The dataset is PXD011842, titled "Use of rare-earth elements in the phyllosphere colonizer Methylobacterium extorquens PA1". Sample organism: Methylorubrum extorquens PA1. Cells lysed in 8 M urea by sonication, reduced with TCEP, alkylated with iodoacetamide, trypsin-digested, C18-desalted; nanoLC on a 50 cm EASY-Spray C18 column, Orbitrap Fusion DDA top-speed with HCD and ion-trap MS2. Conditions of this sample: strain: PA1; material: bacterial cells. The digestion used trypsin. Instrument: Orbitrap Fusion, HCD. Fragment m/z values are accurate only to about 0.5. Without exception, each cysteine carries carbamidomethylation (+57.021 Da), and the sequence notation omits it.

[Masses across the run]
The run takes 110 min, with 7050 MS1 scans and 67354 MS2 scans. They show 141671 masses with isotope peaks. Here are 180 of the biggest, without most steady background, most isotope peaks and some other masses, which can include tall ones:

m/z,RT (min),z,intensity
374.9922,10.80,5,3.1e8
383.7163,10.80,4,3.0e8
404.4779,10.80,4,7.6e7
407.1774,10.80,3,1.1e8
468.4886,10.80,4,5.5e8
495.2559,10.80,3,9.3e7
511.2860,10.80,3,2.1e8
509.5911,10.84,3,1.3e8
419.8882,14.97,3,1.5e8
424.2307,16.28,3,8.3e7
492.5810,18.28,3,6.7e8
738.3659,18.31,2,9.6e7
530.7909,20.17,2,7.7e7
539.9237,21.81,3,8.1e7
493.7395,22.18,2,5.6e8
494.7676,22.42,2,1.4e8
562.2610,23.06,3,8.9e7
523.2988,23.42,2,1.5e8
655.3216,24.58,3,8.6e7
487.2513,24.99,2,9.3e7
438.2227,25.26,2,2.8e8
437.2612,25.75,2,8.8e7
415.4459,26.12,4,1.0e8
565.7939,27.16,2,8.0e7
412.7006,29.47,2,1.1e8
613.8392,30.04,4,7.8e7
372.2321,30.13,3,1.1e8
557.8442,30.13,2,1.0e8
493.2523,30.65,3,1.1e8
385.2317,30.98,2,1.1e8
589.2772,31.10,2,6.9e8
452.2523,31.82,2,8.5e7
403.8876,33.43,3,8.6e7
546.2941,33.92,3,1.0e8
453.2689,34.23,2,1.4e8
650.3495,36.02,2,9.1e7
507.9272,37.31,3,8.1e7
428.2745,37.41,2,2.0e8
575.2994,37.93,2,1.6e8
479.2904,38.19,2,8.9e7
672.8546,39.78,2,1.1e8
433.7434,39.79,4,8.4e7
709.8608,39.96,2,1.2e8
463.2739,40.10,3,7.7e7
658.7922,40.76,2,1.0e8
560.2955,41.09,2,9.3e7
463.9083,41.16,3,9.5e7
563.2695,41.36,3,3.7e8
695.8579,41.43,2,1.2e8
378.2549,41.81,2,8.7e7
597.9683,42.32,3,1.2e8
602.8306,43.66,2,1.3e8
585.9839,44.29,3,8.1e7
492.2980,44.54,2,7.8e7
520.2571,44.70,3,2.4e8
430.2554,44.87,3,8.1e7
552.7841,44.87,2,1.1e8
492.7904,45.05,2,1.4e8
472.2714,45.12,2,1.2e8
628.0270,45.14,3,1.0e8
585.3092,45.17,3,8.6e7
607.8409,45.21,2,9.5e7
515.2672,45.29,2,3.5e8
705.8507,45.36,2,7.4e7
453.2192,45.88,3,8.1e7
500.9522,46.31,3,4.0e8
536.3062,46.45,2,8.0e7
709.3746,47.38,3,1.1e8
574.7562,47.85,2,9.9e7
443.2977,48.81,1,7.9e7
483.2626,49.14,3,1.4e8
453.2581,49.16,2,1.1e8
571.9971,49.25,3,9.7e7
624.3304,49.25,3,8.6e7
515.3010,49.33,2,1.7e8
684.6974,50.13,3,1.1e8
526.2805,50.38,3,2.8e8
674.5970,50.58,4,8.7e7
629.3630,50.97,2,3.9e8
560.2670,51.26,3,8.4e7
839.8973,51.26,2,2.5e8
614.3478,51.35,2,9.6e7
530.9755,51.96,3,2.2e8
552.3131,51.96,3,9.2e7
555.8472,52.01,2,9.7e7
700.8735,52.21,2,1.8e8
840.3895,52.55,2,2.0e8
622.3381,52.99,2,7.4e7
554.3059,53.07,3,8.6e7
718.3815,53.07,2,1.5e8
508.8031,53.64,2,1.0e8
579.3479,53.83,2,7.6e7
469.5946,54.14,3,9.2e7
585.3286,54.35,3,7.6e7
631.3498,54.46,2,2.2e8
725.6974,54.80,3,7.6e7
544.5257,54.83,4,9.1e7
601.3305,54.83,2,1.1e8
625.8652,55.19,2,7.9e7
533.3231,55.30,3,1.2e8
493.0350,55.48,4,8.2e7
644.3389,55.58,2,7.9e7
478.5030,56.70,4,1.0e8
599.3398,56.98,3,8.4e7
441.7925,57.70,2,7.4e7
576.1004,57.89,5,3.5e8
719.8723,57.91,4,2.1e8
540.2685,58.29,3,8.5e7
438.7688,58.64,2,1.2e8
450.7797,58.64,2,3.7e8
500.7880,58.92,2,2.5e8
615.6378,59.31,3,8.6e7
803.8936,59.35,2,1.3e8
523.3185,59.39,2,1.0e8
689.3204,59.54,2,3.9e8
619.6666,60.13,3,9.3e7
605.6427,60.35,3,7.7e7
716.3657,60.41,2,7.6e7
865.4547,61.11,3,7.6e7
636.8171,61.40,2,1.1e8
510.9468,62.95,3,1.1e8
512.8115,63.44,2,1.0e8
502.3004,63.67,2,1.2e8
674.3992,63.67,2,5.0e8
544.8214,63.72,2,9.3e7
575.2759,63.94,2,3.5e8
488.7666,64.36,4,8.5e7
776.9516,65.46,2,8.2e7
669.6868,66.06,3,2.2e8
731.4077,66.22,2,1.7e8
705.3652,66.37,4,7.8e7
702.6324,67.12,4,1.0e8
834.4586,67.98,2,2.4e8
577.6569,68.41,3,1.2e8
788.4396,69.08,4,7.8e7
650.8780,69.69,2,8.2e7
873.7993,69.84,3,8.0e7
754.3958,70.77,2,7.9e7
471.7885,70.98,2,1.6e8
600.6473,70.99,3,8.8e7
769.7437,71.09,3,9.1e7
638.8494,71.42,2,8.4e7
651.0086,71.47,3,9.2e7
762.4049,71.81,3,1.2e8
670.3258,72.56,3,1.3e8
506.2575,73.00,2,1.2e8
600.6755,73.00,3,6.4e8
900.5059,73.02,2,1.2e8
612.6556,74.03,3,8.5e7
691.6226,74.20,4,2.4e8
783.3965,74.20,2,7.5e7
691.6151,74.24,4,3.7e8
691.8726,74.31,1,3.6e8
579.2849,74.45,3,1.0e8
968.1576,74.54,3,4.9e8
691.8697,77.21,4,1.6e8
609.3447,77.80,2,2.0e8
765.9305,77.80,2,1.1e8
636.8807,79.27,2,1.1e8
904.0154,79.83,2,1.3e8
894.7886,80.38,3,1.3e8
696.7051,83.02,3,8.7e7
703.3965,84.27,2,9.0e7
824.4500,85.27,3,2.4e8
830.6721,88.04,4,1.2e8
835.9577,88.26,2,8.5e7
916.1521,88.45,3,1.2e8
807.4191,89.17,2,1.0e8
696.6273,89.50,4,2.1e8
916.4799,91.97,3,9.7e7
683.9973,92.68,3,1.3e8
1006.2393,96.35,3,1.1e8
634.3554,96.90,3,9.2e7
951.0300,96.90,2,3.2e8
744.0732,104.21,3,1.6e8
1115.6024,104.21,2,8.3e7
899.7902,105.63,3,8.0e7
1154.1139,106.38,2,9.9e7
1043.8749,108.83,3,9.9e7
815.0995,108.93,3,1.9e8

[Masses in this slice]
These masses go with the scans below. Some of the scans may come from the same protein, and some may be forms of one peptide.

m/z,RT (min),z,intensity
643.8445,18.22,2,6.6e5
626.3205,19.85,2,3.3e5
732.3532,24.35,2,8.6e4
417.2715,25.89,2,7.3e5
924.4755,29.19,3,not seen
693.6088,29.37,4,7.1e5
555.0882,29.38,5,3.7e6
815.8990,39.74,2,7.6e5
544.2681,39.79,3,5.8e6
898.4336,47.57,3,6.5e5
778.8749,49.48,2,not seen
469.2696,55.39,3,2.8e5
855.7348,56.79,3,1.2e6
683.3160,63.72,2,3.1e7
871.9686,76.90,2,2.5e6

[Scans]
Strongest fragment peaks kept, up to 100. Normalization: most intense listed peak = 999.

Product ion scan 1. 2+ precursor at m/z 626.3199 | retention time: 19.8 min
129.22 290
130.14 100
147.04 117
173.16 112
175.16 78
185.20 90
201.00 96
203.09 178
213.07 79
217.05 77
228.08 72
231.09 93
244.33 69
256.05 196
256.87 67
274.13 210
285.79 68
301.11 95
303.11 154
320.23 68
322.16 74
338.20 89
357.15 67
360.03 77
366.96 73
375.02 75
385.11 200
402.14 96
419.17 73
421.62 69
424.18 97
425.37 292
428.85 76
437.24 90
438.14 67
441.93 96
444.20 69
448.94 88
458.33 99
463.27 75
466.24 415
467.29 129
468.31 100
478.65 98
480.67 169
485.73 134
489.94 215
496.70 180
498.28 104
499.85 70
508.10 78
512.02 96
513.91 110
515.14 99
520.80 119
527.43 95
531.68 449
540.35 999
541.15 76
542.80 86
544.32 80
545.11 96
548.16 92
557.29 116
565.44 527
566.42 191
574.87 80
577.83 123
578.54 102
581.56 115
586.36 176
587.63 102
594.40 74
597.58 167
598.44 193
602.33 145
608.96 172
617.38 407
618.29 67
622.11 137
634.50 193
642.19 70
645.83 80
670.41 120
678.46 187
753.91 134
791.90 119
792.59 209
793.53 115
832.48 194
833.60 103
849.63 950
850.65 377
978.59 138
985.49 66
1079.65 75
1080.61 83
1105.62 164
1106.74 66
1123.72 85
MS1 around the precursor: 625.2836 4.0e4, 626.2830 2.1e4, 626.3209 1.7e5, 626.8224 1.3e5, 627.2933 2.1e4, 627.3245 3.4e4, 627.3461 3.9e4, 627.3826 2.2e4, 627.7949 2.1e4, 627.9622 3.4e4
Peak annotations: y1 at 147.04; y2 at 303.11; y3 at 466.24; y4 at 565.44; y5 at 678.46; y6 at 792.59; y7 at 849.63; y7^2 at 425.37; y8 at 978.59; y8^2 at 489.94; y9 at 1079.65; y9^2 at 540.35; b2 at 173.16; b3 at 274.13; b10 at 1105.62; y1-18 at 129.22; y7-17 at 832.48; b3-18 at 256.05; b4-18 at 385.11; b6-17 at 557.29; b7-17 at 670.41; parent-18^2 at 617.38; y3 iso1 at 467.29; y4 iso1 at 566.42; y6 iso1 at 793.53; y7-17 iso1 at 833.60; y7 iso1 at 850.65; b10 iso1 at 1106.74
Interpretation: GDTEGNLVYRK - 0.99
Source protein: Acetyl-CoA:acetoacetyl-CoA transferase, alpha subunit (atoD, A0A1S1NZ53, Methylorubrum extorquens)

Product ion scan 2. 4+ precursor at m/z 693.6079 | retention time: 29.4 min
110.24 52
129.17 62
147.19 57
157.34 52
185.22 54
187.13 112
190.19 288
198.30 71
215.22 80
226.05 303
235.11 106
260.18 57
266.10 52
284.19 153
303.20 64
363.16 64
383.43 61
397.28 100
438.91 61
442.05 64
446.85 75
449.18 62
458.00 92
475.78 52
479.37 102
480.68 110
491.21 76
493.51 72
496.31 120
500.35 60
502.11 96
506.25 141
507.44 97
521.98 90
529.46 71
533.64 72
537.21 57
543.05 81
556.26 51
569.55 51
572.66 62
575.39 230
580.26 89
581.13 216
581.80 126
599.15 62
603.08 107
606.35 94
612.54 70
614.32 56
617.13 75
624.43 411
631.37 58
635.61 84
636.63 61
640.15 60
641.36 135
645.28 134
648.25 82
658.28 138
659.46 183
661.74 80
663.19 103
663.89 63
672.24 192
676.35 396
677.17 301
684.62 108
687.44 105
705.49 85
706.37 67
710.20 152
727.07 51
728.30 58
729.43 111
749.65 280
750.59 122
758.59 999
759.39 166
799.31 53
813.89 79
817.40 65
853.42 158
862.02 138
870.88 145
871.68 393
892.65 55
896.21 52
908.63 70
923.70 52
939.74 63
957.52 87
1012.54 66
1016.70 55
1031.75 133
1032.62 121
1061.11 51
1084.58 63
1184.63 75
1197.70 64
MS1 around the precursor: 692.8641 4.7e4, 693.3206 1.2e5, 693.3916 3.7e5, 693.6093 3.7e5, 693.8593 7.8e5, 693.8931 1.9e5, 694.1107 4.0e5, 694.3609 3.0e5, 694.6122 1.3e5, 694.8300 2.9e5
Peak annotations: y1 at 147.19; y2 at 284.19; y6 at 624.43; y9 at 957.52; y9^2 at 479.37; y11 at 1184.63; y13^2 at 710.20; y14^2 at 758.59; y14^3 at 506.25; y25^3 at 853.42; b2 at 215.22; b7 at 705.49; b11 at 1031.75; y1-18 at 129.17; b7-18 at 687.44; a2 at 187.13; y6-18 or a6 at 606.35; imm. H at 110.24
Interpretation: TLPHQGAPGTAPQPPHVQPHVPAGDHK - 0.99
Source protein: Sec-independent protein translocase protein TatA (tatA, A9W7L6, Methylorubrum extorquens)

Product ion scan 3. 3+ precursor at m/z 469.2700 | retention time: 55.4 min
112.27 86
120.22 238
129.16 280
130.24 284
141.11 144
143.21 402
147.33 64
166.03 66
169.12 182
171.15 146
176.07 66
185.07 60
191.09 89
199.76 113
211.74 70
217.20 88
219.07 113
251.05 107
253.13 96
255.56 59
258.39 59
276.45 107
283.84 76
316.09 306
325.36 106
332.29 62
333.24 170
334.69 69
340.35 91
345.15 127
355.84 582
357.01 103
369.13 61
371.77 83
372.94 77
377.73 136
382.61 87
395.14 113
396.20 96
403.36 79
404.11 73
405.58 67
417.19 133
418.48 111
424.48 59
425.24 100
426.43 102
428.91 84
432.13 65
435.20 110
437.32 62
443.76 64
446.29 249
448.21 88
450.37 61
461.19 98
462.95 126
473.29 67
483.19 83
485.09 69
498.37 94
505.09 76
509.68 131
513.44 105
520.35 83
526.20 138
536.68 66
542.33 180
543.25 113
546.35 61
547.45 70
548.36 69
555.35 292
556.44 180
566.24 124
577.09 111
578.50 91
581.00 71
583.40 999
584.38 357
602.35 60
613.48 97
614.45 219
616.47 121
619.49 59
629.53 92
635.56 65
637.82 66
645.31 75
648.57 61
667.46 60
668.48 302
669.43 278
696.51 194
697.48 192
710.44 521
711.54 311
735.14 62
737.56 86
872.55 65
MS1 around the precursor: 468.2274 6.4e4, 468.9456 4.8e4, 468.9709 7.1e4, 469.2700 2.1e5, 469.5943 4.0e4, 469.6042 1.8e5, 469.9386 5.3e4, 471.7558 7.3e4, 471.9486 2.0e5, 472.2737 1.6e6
Peak annotations: y3 at 395.14; y4 at 542.33; y5 at 613.48; y6 at 710.44; y6^2 at 355.84; b3^2 at 171.15; b4^2 at 199.76; b7 at 583.40; b8 at 696.51; y1-18 at 129.16; b5-18 at 437.32; imm. F at 120.22; b7 iso1 at 584.38; y6 iso1 at 711.54
Interpretation: IRAGGAGIPAFFTK - 0.99
Source protein: Acetyl-CoA:acetoacetyl-CoA transferase, alpha subunit (atoD, A0A1S1NZ53, Methylorubrum extorquens)

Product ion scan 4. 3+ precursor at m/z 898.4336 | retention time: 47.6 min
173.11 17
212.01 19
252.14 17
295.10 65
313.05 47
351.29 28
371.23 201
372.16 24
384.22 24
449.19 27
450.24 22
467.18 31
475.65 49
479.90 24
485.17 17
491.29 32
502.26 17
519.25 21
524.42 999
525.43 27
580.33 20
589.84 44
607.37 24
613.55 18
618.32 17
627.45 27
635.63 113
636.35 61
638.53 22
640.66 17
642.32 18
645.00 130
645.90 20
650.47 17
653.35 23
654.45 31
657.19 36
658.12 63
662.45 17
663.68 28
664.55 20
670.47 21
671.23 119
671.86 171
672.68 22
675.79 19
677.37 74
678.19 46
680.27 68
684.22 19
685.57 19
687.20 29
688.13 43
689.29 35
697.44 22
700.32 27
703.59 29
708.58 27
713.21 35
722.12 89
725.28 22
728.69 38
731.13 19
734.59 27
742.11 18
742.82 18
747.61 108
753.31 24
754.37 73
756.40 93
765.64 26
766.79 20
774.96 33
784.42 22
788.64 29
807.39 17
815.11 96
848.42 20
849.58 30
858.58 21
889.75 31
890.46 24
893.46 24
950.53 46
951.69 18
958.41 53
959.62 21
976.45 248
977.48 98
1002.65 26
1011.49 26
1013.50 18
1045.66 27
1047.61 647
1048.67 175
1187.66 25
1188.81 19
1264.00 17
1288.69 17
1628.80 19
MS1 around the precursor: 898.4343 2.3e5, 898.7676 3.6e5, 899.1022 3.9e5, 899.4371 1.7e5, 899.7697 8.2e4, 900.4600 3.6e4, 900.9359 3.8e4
Peak annotations: y3 at 371.23; y6 at 697.44; y7 at 754.37; y9 at 950.53; y10 at 1047.61; y10^2 at 524.42; y14^2 at 703.59; b6 at 618.32; b8 at 848.42; b9 at 976.45; b11 at 1187.66; b12^2 at 645.00; b9-18 at 958.41; b13-18^2 at 671.23; b14-18^2 at 722.12; b16-18^2 at 815.11; y3 iso1 at 372.16; y9 iso1 at 951.69; b9 iso1 at 977.48; y10 iso1 at 1048.67; b11 iso1 at 1188.81
Interpretation: KGMADDETQPNTATSVPPVGPNDPVR - 0.99
Source protein: Sec-independent protein translocase protein TatA (tatA, A9W7L6, Methylorubrum extorquens)

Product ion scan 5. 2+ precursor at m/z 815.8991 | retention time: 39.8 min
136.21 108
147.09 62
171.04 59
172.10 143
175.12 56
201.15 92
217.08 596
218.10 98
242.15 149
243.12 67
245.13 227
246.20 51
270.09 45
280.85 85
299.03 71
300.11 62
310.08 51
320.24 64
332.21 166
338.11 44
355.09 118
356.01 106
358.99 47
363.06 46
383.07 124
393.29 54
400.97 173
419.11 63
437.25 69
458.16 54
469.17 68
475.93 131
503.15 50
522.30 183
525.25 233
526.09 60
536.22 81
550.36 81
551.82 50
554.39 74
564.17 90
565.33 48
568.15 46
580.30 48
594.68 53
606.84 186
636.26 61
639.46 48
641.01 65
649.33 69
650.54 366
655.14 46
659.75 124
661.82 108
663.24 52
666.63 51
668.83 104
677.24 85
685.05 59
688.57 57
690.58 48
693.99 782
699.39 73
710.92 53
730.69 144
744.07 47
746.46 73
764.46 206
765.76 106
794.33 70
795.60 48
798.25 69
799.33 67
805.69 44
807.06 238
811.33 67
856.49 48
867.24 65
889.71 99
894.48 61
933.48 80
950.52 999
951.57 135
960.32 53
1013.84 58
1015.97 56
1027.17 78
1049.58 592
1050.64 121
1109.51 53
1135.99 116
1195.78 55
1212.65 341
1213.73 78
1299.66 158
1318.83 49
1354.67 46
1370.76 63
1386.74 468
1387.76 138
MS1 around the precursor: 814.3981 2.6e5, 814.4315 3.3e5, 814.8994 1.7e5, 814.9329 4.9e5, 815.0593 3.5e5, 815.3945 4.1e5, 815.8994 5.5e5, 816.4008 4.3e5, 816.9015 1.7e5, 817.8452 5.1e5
Peak annotations: y1 at 175.12; y2 at 246.20; y3 at 393.29; y4 at 522.30; y6 at 764.46; y8 at 950.52; y8^2 at 475.93; y9 at 1049.58; y9^2 at 525.25; y10 at 1212.65; y10^2 at 606.84; y11 at 1299.66; y12 at 1386.74; y12^2 at 693.99; b2 at 245.13; b3 at 332.21; b4 at 419.11; b10 at 1109.51; y6-18 at 746.46; y8-17 at 933.48; b5-18 at 564.17; a2 at 217.08; a5 at 554.39; y5 or y11^2 at 650.54; parent-18^2 at 807.06; imm. Y at 136.21; y8 iso1 at 951.57; y9 iso1 at 1050.64; y10 iso1 at 1213.73; y12 iso1 at 1387.76
Interpretation: MISSYVGENKEFAR - 0.99
Source protein: Acetyl-CoA:acetoacetyl-CoA transferase, alpha subunit (atoD, A0A1S1NZ53, Methylorubrum extorquens)

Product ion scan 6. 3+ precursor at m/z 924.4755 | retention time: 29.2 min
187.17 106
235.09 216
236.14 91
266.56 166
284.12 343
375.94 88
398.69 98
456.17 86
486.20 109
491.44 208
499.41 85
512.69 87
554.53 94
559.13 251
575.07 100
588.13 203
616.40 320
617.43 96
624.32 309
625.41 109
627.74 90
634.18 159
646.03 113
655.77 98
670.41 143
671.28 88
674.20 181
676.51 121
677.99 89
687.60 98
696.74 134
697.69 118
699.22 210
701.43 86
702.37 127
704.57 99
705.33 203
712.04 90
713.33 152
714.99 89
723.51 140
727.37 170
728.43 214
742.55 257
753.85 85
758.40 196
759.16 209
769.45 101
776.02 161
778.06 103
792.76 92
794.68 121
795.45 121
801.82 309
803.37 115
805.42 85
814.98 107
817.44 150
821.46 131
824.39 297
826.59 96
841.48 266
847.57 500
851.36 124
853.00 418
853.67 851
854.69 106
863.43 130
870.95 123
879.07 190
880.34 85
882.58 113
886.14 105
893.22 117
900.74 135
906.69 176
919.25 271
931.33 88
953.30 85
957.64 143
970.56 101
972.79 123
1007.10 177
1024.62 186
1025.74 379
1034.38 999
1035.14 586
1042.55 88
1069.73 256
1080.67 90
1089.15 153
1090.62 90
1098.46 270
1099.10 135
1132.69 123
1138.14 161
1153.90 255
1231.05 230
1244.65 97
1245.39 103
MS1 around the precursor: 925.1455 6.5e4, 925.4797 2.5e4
Same neutral mass as scan 2, at another charge and at about the same time. Recurring here: scan 2's b7, y2, y6 and y14^2.
Peak annotations: y2 at 284.12; y4 at 456.17; y6 at 624.32; y7 at 723.51; y14^2 at 758.40; y16^2 at 870.95; y17^2 at 906.69; y20^2 at 1034.38; y21^2 at 1069.73; b6 at 634.18; b7 at 705.33; b16^2 at 794.68; b25^2 at 1244.65; b6-18 at 616.40; b9-18 at 841.48; a2 at 187.17; b6-18 iso1 at 617.43; y6 iso1 at 625.41
Interpretation: TLPHQGAPGTAPQPPHVQPHVPAGDHK - 0.99
Source protein: Sec-independent protein translocase protein TatA (tatA, A9W7L6, Methylorubrum extorquens)

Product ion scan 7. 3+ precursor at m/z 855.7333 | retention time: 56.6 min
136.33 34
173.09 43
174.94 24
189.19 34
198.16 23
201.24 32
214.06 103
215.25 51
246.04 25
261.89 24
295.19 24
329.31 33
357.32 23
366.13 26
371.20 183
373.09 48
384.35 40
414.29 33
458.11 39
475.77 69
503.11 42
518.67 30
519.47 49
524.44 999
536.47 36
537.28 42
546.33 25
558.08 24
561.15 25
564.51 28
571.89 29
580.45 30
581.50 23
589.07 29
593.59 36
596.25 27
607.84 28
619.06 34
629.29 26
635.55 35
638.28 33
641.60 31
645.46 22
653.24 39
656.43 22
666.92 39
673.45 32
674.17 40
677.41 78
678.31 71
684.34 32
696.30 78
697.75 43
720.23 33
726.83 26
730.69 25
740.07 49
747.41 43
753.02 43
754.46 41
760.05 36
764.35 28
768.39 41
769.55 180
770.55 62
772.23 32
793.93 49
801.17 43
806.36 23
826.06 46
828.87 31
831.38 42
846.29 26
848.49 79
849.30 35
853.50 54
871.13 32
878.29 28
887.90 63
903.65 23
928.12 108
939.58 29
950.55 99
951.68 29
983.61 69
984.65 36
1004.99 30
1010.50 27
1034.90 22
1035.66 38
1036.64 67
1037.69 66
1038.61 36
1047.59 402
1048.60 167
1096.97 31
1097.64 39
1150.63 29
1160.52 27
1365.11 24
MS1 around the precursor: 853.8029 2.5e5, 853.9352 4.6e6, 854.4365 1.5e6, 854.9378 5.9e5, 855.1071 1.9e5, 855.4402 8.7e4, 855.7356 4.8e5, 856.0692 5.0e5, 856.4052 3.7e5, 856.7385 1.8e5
Against scan 4, the neutral mass is about 128.10 Da lighter. Shared peaks include that scan's y3, y7, y9, y10 and y10^2. Shifted by that mass: that scan's b8 to 720.23 (b7 here).
Peak annotations: y3 at 371.20; y7 at 754.46; y8 at 853.50; y9 at 950.55; y10 at 1047.59; y10^2 at 524.44; b2 at 189.19; b7 at 720.23; b11 at 1160.52; y9 iso1 at 951.68; y10 iso1 at 1048.60
Interpretation: GMADDETQPNTATSVPPVGPNDPVR - 0.99
Source protein: Sec-independent protein translocase protein TatA (tatA, A9W7L6, Methylorubrum extorquens)

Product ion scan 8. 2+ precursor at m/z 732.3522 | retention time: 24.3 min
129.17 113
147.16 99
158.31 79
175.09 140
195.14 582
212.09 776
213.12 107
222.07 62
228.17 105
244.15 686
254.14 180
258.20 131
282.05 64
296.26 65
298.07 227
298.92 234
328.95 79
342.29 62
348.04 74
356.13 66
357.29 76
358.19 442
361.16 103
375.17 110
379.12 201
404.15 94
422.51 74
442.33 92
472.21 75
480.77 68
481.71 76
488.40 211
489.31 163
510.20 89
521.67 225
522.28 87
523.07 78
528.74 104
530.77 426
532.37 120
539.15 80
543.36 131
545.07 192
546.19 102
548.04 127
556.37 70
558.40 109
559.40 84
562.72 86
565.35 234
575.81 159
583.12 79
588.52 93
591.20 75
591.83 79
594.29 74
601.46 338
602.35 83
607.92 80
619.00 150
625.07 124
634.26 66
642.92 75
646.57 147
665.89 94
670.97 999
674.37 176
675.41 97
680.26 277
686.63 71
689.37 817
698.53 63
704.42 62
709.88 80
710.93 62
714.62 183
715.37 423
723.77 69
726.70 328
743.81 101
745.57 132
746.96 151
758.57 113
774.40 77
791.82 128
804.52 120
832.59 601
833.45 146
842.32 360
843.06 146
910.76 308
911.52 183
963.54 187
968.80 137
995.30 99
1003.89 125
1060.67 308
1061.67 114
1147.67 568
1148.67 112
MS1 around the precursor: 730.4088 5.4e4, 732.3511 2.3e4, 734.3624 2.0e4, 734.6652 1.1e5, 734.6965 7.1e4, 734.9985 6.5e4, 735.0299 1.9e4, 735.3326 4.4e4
Peak annotations: none made
Interpretation: unassigned

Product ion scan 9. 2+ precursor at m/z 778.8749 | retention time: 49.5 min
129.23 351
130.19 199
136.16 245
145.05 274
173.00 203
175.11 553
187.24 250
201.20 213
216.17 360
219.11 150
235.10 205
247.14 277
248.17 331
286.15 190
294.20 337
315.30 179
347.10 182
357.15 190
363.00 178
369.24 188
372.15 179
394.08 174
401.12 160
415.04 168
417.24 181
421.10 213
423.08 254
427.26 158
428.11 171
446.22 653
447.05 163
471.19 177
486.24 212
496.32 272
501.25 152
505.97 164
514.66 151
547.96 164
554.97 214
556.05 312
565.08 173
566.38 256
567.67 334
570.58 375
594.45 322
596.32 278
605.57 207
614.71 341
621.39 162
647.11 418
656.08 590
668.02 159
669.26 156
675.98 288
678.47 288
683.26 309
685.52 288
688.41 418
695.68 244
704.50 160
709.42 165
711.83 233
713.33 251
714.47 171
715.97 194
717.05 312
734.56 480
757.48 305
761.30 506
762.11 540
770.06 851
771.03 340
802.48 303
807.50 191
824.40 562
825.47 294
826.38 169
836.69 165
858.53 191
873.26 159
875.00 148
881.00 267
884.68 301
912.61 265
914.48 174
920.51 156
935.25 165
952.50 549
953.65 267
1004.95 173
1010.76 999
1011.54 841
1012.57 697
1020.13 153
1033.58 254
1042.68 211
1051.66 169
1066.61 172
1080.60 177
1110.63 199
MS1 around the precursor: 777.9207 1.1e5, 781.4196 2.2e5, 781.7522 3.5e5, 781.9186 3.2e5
Peak annotations: y2 at 248.17; y6 at 824.40; y7 at 952.50; y8 at 1051.66; y11^2 at 656.08; b2 at 247.14; b9 at 1066.61; y8-18 at 1033.58; a2 at 219.11; parent-18^2 at 770.06; y6 iso1 at 825.47; y7 iso1 at 953.65
Interpretation: MDTGTVKWFNETK - 0.99
Source protein: Cold-shock protein (cspA, A0A1S1P6F4, Methylorubrum extorquens)

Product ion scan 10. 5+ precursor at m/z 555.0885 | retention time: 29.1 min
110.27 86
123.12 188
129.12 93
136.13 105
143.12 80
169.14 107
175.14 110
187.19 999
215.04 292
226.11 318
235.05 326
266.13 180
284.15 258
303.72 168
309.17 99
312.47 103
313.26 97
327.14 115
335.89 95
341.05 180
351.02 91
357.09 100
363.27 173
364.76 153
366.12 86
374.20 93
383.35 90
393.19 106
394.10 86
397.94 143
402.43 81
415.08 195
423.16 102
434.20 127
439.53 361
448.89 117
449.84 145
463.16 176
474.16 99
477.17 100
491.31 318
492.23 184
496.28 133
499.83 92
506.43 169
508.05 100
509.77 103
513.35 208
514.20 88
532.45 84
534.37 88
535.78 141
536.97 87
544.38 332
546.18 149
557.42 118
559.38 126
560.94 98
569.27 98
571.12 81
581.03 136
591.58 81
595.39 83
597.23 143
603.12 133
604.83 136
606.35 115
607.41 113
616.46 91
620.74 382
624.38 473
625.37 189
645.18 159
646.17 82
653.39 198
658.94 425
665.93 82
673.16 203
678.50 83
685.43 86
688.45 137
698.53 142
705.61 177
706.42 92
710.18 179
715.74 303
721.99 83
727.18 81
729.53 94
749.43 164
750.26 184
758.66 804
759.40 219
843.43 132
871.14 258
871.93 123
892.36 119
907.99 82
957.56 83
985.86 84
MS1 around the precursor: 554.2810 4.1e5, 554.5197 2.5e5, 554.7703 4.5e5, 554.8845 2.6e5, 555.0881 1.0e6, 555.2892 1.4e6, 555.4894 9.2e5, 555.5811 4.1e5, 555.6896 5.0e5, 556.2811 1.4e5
Same neutral mass as scan 6, at another charge and at about the same time. Shared peaks include scan 6's y2, y6, y14^2 and y16^2.
Peak annotations: y2 at 284.15; y6 at 624.38; y9 at 957.56; y13^2 at 710.18; y14^2 at 758.66; y16^2 at 871.14; b2 at 215.04; b18^2 at 907.99; a2 at 187.19; y6 iso1 at 625.37
Interpretation: TLPHQGAPGTAPQPPHVQPHVPAGDHK - 0.99
Source protein: Sec-independent protein translocase protein TatA (tatA, A9W7L6, Methylorubrum extorquens)

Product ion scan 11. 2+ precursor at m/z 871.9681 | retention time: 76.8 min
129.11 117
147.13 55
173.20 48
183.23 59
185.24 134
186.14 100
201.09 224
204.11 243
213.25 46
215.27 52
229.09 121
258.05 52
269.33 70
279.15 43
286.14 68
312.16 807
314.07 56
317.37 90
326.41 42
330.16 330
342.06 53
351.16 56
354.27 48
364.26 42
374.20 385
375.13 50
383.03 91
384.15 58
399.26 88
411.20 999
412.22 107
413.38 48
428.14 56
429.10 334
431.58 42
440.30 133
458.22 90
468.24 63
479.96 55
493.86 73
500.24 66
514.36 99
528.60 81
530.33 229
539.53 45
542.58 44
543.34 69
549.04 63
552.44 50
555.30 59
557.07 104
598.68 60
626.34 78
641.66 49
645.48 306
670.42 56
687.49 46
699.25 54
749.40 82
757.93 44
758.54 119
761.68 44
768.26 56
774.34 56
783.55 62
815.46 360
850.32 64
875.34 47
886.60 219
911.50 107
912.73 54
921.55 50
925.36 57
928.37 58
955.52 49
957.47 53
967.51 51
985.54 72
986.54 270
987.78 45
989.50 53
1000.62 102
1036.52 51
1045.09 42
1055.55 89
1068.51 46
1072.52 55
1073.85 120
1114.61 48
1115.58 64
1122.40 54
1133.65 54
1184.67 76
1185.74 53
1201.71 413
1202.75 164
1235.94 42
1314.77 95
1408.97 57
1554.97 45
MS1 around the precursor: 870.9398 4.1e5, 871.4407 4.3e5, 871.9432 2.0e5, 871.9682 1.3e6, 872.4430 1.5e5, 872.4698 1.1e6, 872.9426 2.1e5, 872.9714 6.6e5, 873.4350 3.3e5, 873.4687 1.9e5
Peak annotations: y1 at 147.13; y2 at 204.11; y3 at 317.37; y4 at 374.20; y6 at 530.33; y7 at 645.48; y8 at 758.54; y9 at 815.46; y10 at 886.60; y11 at 1000.62; y12 at 1114.61; y13 at 1201.71; y14 at 1314.77; y16^2 at 757.93; b2 at 229.09; b3 at 330.16; b4 at 429.10; b9 at 928.37; b10 at 985.54; y1-18 at 129.11; y9-18^2 at 399.26; y13-17 at 1184.67; b3-18 at 312.16; b4-18 at 411.20; b9-17 at 911.50; b10-18 at 967.51; a2 at 201.09; a5 at 514.36; a10 at 957.47; y4 iso1 at 375.13; b4-18 iso1 at 412.22; y13-17 iso1 at 1185.74; y13 iso1 at 1202.75
Interpretation: DLTVISNNAGIDGVGLGK - 0.99
Source protein: Acetyl-CoA:acetoacetyl-CoA transferase, alpha subunit (atoD, A0A1S1NZ53, Methylorubrum extorquens)

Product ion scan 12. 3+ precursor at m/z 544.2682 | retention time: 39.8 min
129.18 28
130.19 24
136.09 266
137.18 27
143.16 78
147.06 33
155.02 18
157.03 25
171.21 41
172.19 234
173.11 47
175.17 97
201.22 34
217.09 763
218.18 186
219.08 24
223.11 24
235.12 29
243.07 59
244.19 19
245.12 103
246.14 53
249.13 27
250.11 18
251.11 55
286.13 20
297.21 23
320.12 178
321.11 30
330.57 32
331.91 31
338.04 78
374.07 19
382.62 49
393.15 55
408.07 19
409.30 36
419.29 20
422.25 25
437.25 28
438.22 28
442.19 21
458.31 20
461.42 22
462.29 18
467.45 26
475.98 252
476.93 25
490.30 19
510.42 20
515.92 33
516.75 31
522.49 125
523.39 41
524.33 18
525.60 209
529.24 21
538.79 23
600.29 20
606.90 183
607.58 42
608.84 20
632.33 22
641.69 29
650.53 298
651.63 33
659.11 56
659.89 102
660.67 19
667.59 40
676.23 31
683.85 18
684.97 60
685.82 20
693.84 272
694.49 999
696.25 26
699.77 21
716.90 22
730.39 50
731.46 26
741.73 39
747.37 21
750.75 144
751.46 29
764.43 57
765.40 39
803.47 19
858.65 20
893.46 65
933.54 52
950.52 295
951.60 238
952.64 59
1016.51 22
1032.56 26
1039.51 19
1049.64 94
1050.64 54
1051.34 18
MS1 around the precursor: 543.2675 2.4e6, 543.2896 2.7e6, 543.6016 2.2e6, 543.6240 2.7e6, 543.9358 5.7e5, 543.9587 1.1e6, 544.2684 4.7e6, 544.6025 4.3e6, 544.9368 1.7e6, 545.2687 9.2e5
Same neutral mass as scan 5, in a different charge state and at about the same time. Shared peaks include that scan's y3, y4, y6, y8, y8^2, y9, y9^2 and y10^2.
Peak annotations: y1 at 175.17; y3 at 393.15; y4 at 522.49; y6 at 764.43; y7 at 893.46; y8 at 950.52; y8^2 at 475.98; y9 at 1049.64; y9^2 at 525.60; y10^2 at 606.90; y13^2 at 750.75; b2 at 245.12; b4 at 419.29; a2 at 217.09; y5 or y11^2 at 650.53; imm. Y at 136.09; y4 iso1 at 523.39; y9 iso1 at 1050.64
Interpretation: MISSYVGENKEFAR - 0.99
Source protein: Acetyl-CoA:acetoacetyl-CoA transferase, alpha subunit (atoD, A0A1S1NZ53, Methylorubrum extorquens)

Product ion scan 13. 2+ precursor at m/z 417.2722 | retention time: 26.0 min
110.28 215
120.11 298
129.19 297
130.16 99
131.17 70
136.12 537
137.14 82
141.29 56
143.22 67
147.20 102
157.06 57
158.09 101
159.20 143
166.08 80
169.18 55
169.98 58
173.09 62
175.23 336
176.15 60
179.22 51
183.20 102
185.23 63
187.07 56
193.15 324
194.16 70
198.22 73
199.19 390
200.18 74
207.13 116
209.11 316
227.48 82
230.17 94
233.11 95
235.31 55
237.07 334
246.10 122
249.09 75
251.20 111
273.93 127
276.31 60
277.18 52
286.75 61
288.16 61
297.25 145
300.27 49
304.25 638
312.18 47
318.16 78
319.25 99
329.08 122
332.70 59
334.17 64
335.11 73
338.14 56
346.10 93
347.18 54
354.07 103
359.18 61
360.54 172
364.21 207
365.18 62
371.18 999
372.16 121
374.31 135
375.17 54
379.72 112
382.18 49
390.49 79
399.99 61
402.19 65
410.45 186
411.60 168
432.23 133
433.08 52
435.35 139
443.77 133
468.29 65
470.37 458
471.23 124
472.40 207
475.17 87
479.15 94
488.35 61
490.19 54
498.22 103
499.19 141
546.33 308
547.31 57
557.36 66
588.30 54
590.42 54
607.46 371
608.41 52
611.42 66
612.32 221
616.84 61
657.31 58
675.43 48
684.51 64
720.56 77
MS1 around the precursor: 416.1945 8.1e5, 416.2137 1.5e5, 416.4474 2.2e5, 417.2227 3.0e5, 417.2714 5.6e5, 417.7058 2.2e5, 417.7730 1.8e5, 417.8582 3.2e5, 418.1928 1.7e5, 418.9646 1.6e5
Peak annotations: y1 at 175.23; y3 at 371.18; y4 at 470.37; y5 at 607.46; y5^2 at 304.25; y6 at 720.56; b3 at 364.21; y1-17 at 158.09; y5-17 at 590.42; b2-18 at 209.11; a2 at 199.19; imm. H at 110.28; b3 iso1 at 365.18; y3 iso1 at 372.16; y4 iso1 at 471.23; y5 iso1 at 608.41
Interpretation: ILHVPVR - 0.99
Source protein: Acetyl-CoA:acetoacetyl-CoA transferase, alpha subunit (atoD, A0A1S1NZ53, Methylorubrum extorquens)

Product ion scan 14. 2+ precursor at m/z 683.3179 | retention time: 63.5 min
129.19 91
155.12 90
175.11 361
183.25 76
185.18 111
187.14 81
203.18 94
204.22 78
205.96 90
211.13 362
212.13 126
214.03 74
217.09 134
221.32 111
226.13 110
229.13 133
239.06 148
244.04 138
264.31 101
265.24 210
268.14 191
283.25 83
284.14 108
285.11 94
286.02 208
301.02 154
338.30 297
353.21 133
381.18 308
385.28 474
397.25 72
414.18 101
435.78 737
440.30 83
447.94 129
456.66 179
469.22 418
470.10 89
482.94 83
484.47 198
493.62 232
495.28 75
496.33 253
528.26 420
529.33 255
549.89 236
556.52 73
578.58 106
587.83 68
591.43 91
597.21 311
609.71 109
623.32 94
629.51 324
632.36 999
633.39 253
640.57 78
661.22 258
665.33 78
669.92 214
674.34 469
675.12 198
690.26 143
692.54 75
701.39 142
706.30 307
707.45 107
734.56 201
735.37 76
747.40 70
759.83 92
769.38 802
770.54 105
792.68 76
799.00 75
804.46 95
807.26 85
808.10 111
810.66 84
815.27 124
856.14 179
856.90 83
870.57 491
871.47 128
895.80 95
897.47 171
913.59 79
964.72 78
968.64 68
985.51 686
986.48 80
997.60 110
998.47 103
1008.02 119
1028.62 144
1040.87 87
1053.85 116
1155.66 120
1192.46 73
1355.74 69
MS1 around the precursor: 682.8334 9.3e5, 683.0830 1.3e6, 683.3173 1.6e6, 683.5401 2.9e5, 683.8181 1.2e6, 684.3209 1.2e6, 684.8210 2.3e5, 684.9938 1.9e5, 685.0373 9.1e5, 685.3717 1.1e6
Peak annotations: none made
Interpretation: unknown

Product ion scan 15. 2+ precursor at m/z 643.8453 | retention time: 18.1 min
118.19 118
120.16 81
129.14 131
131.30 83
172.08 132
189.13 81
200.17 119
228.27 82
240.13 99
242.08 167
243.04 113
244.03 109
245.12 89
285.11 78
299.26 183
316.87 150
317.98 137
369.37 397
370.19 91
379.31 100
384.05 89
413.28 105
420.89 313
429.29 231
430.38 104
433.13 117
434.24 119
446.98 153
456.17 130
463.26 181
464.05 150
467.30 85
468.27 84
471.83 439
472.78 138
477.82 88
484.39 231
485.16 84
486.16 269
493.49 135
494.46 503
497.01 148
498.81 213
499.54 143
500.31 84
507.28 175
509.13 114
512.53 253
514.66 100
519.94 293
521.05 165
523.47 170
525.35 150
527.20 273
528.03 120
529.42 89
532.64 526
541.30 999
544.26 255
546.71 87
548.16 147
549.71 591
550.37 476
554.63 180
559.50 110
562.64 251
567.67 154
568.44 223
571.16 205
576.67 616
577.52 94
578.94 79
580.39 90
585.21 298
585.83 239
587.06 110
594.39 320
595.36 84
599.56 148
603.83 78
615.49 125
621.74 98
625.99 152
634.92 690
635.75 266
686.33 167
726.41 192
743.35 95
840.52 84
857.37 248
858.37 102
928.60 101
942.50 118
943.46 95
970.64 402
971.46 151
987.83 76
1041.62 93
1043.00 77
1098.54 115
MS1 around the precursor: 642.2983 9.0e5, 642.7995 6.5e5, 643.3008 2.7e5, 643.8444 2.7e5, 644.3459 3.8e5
Peak annotations: y1 at 118.19; y2 at 189.13; y9 at 858.37; b4 at 429.29; b7 at 686.33; b9 at 857.37; b10 at 970.64; b11 at 1098.54; b11^2 at 549.71; b5-17 at 527.20; a1 at 129.14; y5 or b5 at 544.26; y8 or b8 at 743.35; parent-18^2 at 634.92; b5-17 iso1 at 528.03; b10 iso1 at 971.46
Interpretation: RSGKDAAGNLQAV - 0.99
Source protein: Cold-shock protein (cspA, A0A1S1P6F4, Methylorubrum extorquens)

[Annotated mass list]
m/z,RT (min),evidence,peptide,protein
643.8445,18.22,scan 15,RSGKDAAGNLQAV,cspA
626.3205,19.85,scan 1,GDTEGNLVYRK,atoD
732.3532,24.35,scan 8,unassigned,-
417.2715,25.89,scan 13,ILHVPVR,atoD
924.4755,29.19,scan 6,TLPHQGAPGTAPQPPHVQPHVPAGDHK,tatA
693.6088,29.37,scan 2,TLPHQGAPGTAPQPPHVQPHVPAGDHK,tatA
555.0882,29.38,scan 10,TLPHQGAPGTAPQPPHVQPHVPAGDHK,tatA
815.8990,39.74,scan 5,MISSYVGENKEFAR,atoD
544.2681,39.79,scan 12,MISSYVGENKEFAR,atoD
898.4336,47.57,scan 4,KGMADDETQPNTATSVPPVGPNDPVR,tatA
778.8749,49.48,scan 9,MDTGTVKWFNETK,cspA
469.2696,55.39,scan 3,IRAGGAGIPAFFTK,atoD
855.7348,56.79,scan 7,GMADDETQPNTATSVPPVGPNDPVR,tatA
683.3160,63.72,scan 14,unassigned,-
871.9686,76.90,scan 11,DLTVISNNAGIDGVGLGK,atoD

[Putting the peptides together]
- Scans 1, 3, 5, 11, 12 and 13: 5 peptides of Acetyl-CoA:acetoacetyl-CoA transferase, alpha subunit (atoD, A0A1S1NZ53, Methylorubrum extorquens). These scans cover residues 47-64, 74-87, 108-121, 160-170 and 214-220 of its 245 residues.
- Scans 2, 4, 6, 7 and 10: 3 peptides of Sec-independent protein translocase protein TatA (tatA, A9W7L6, Methylorubrum extorquens). These scans cover residues 41-93 of its 95 residues.
- Scans 9 and 15: 2 peptides of Cold-shock protein (cspA, A0A1S1P6F4, Methylorubrum extorquens). These scans cover residues 1-13 and 57-69 of its 69 residues.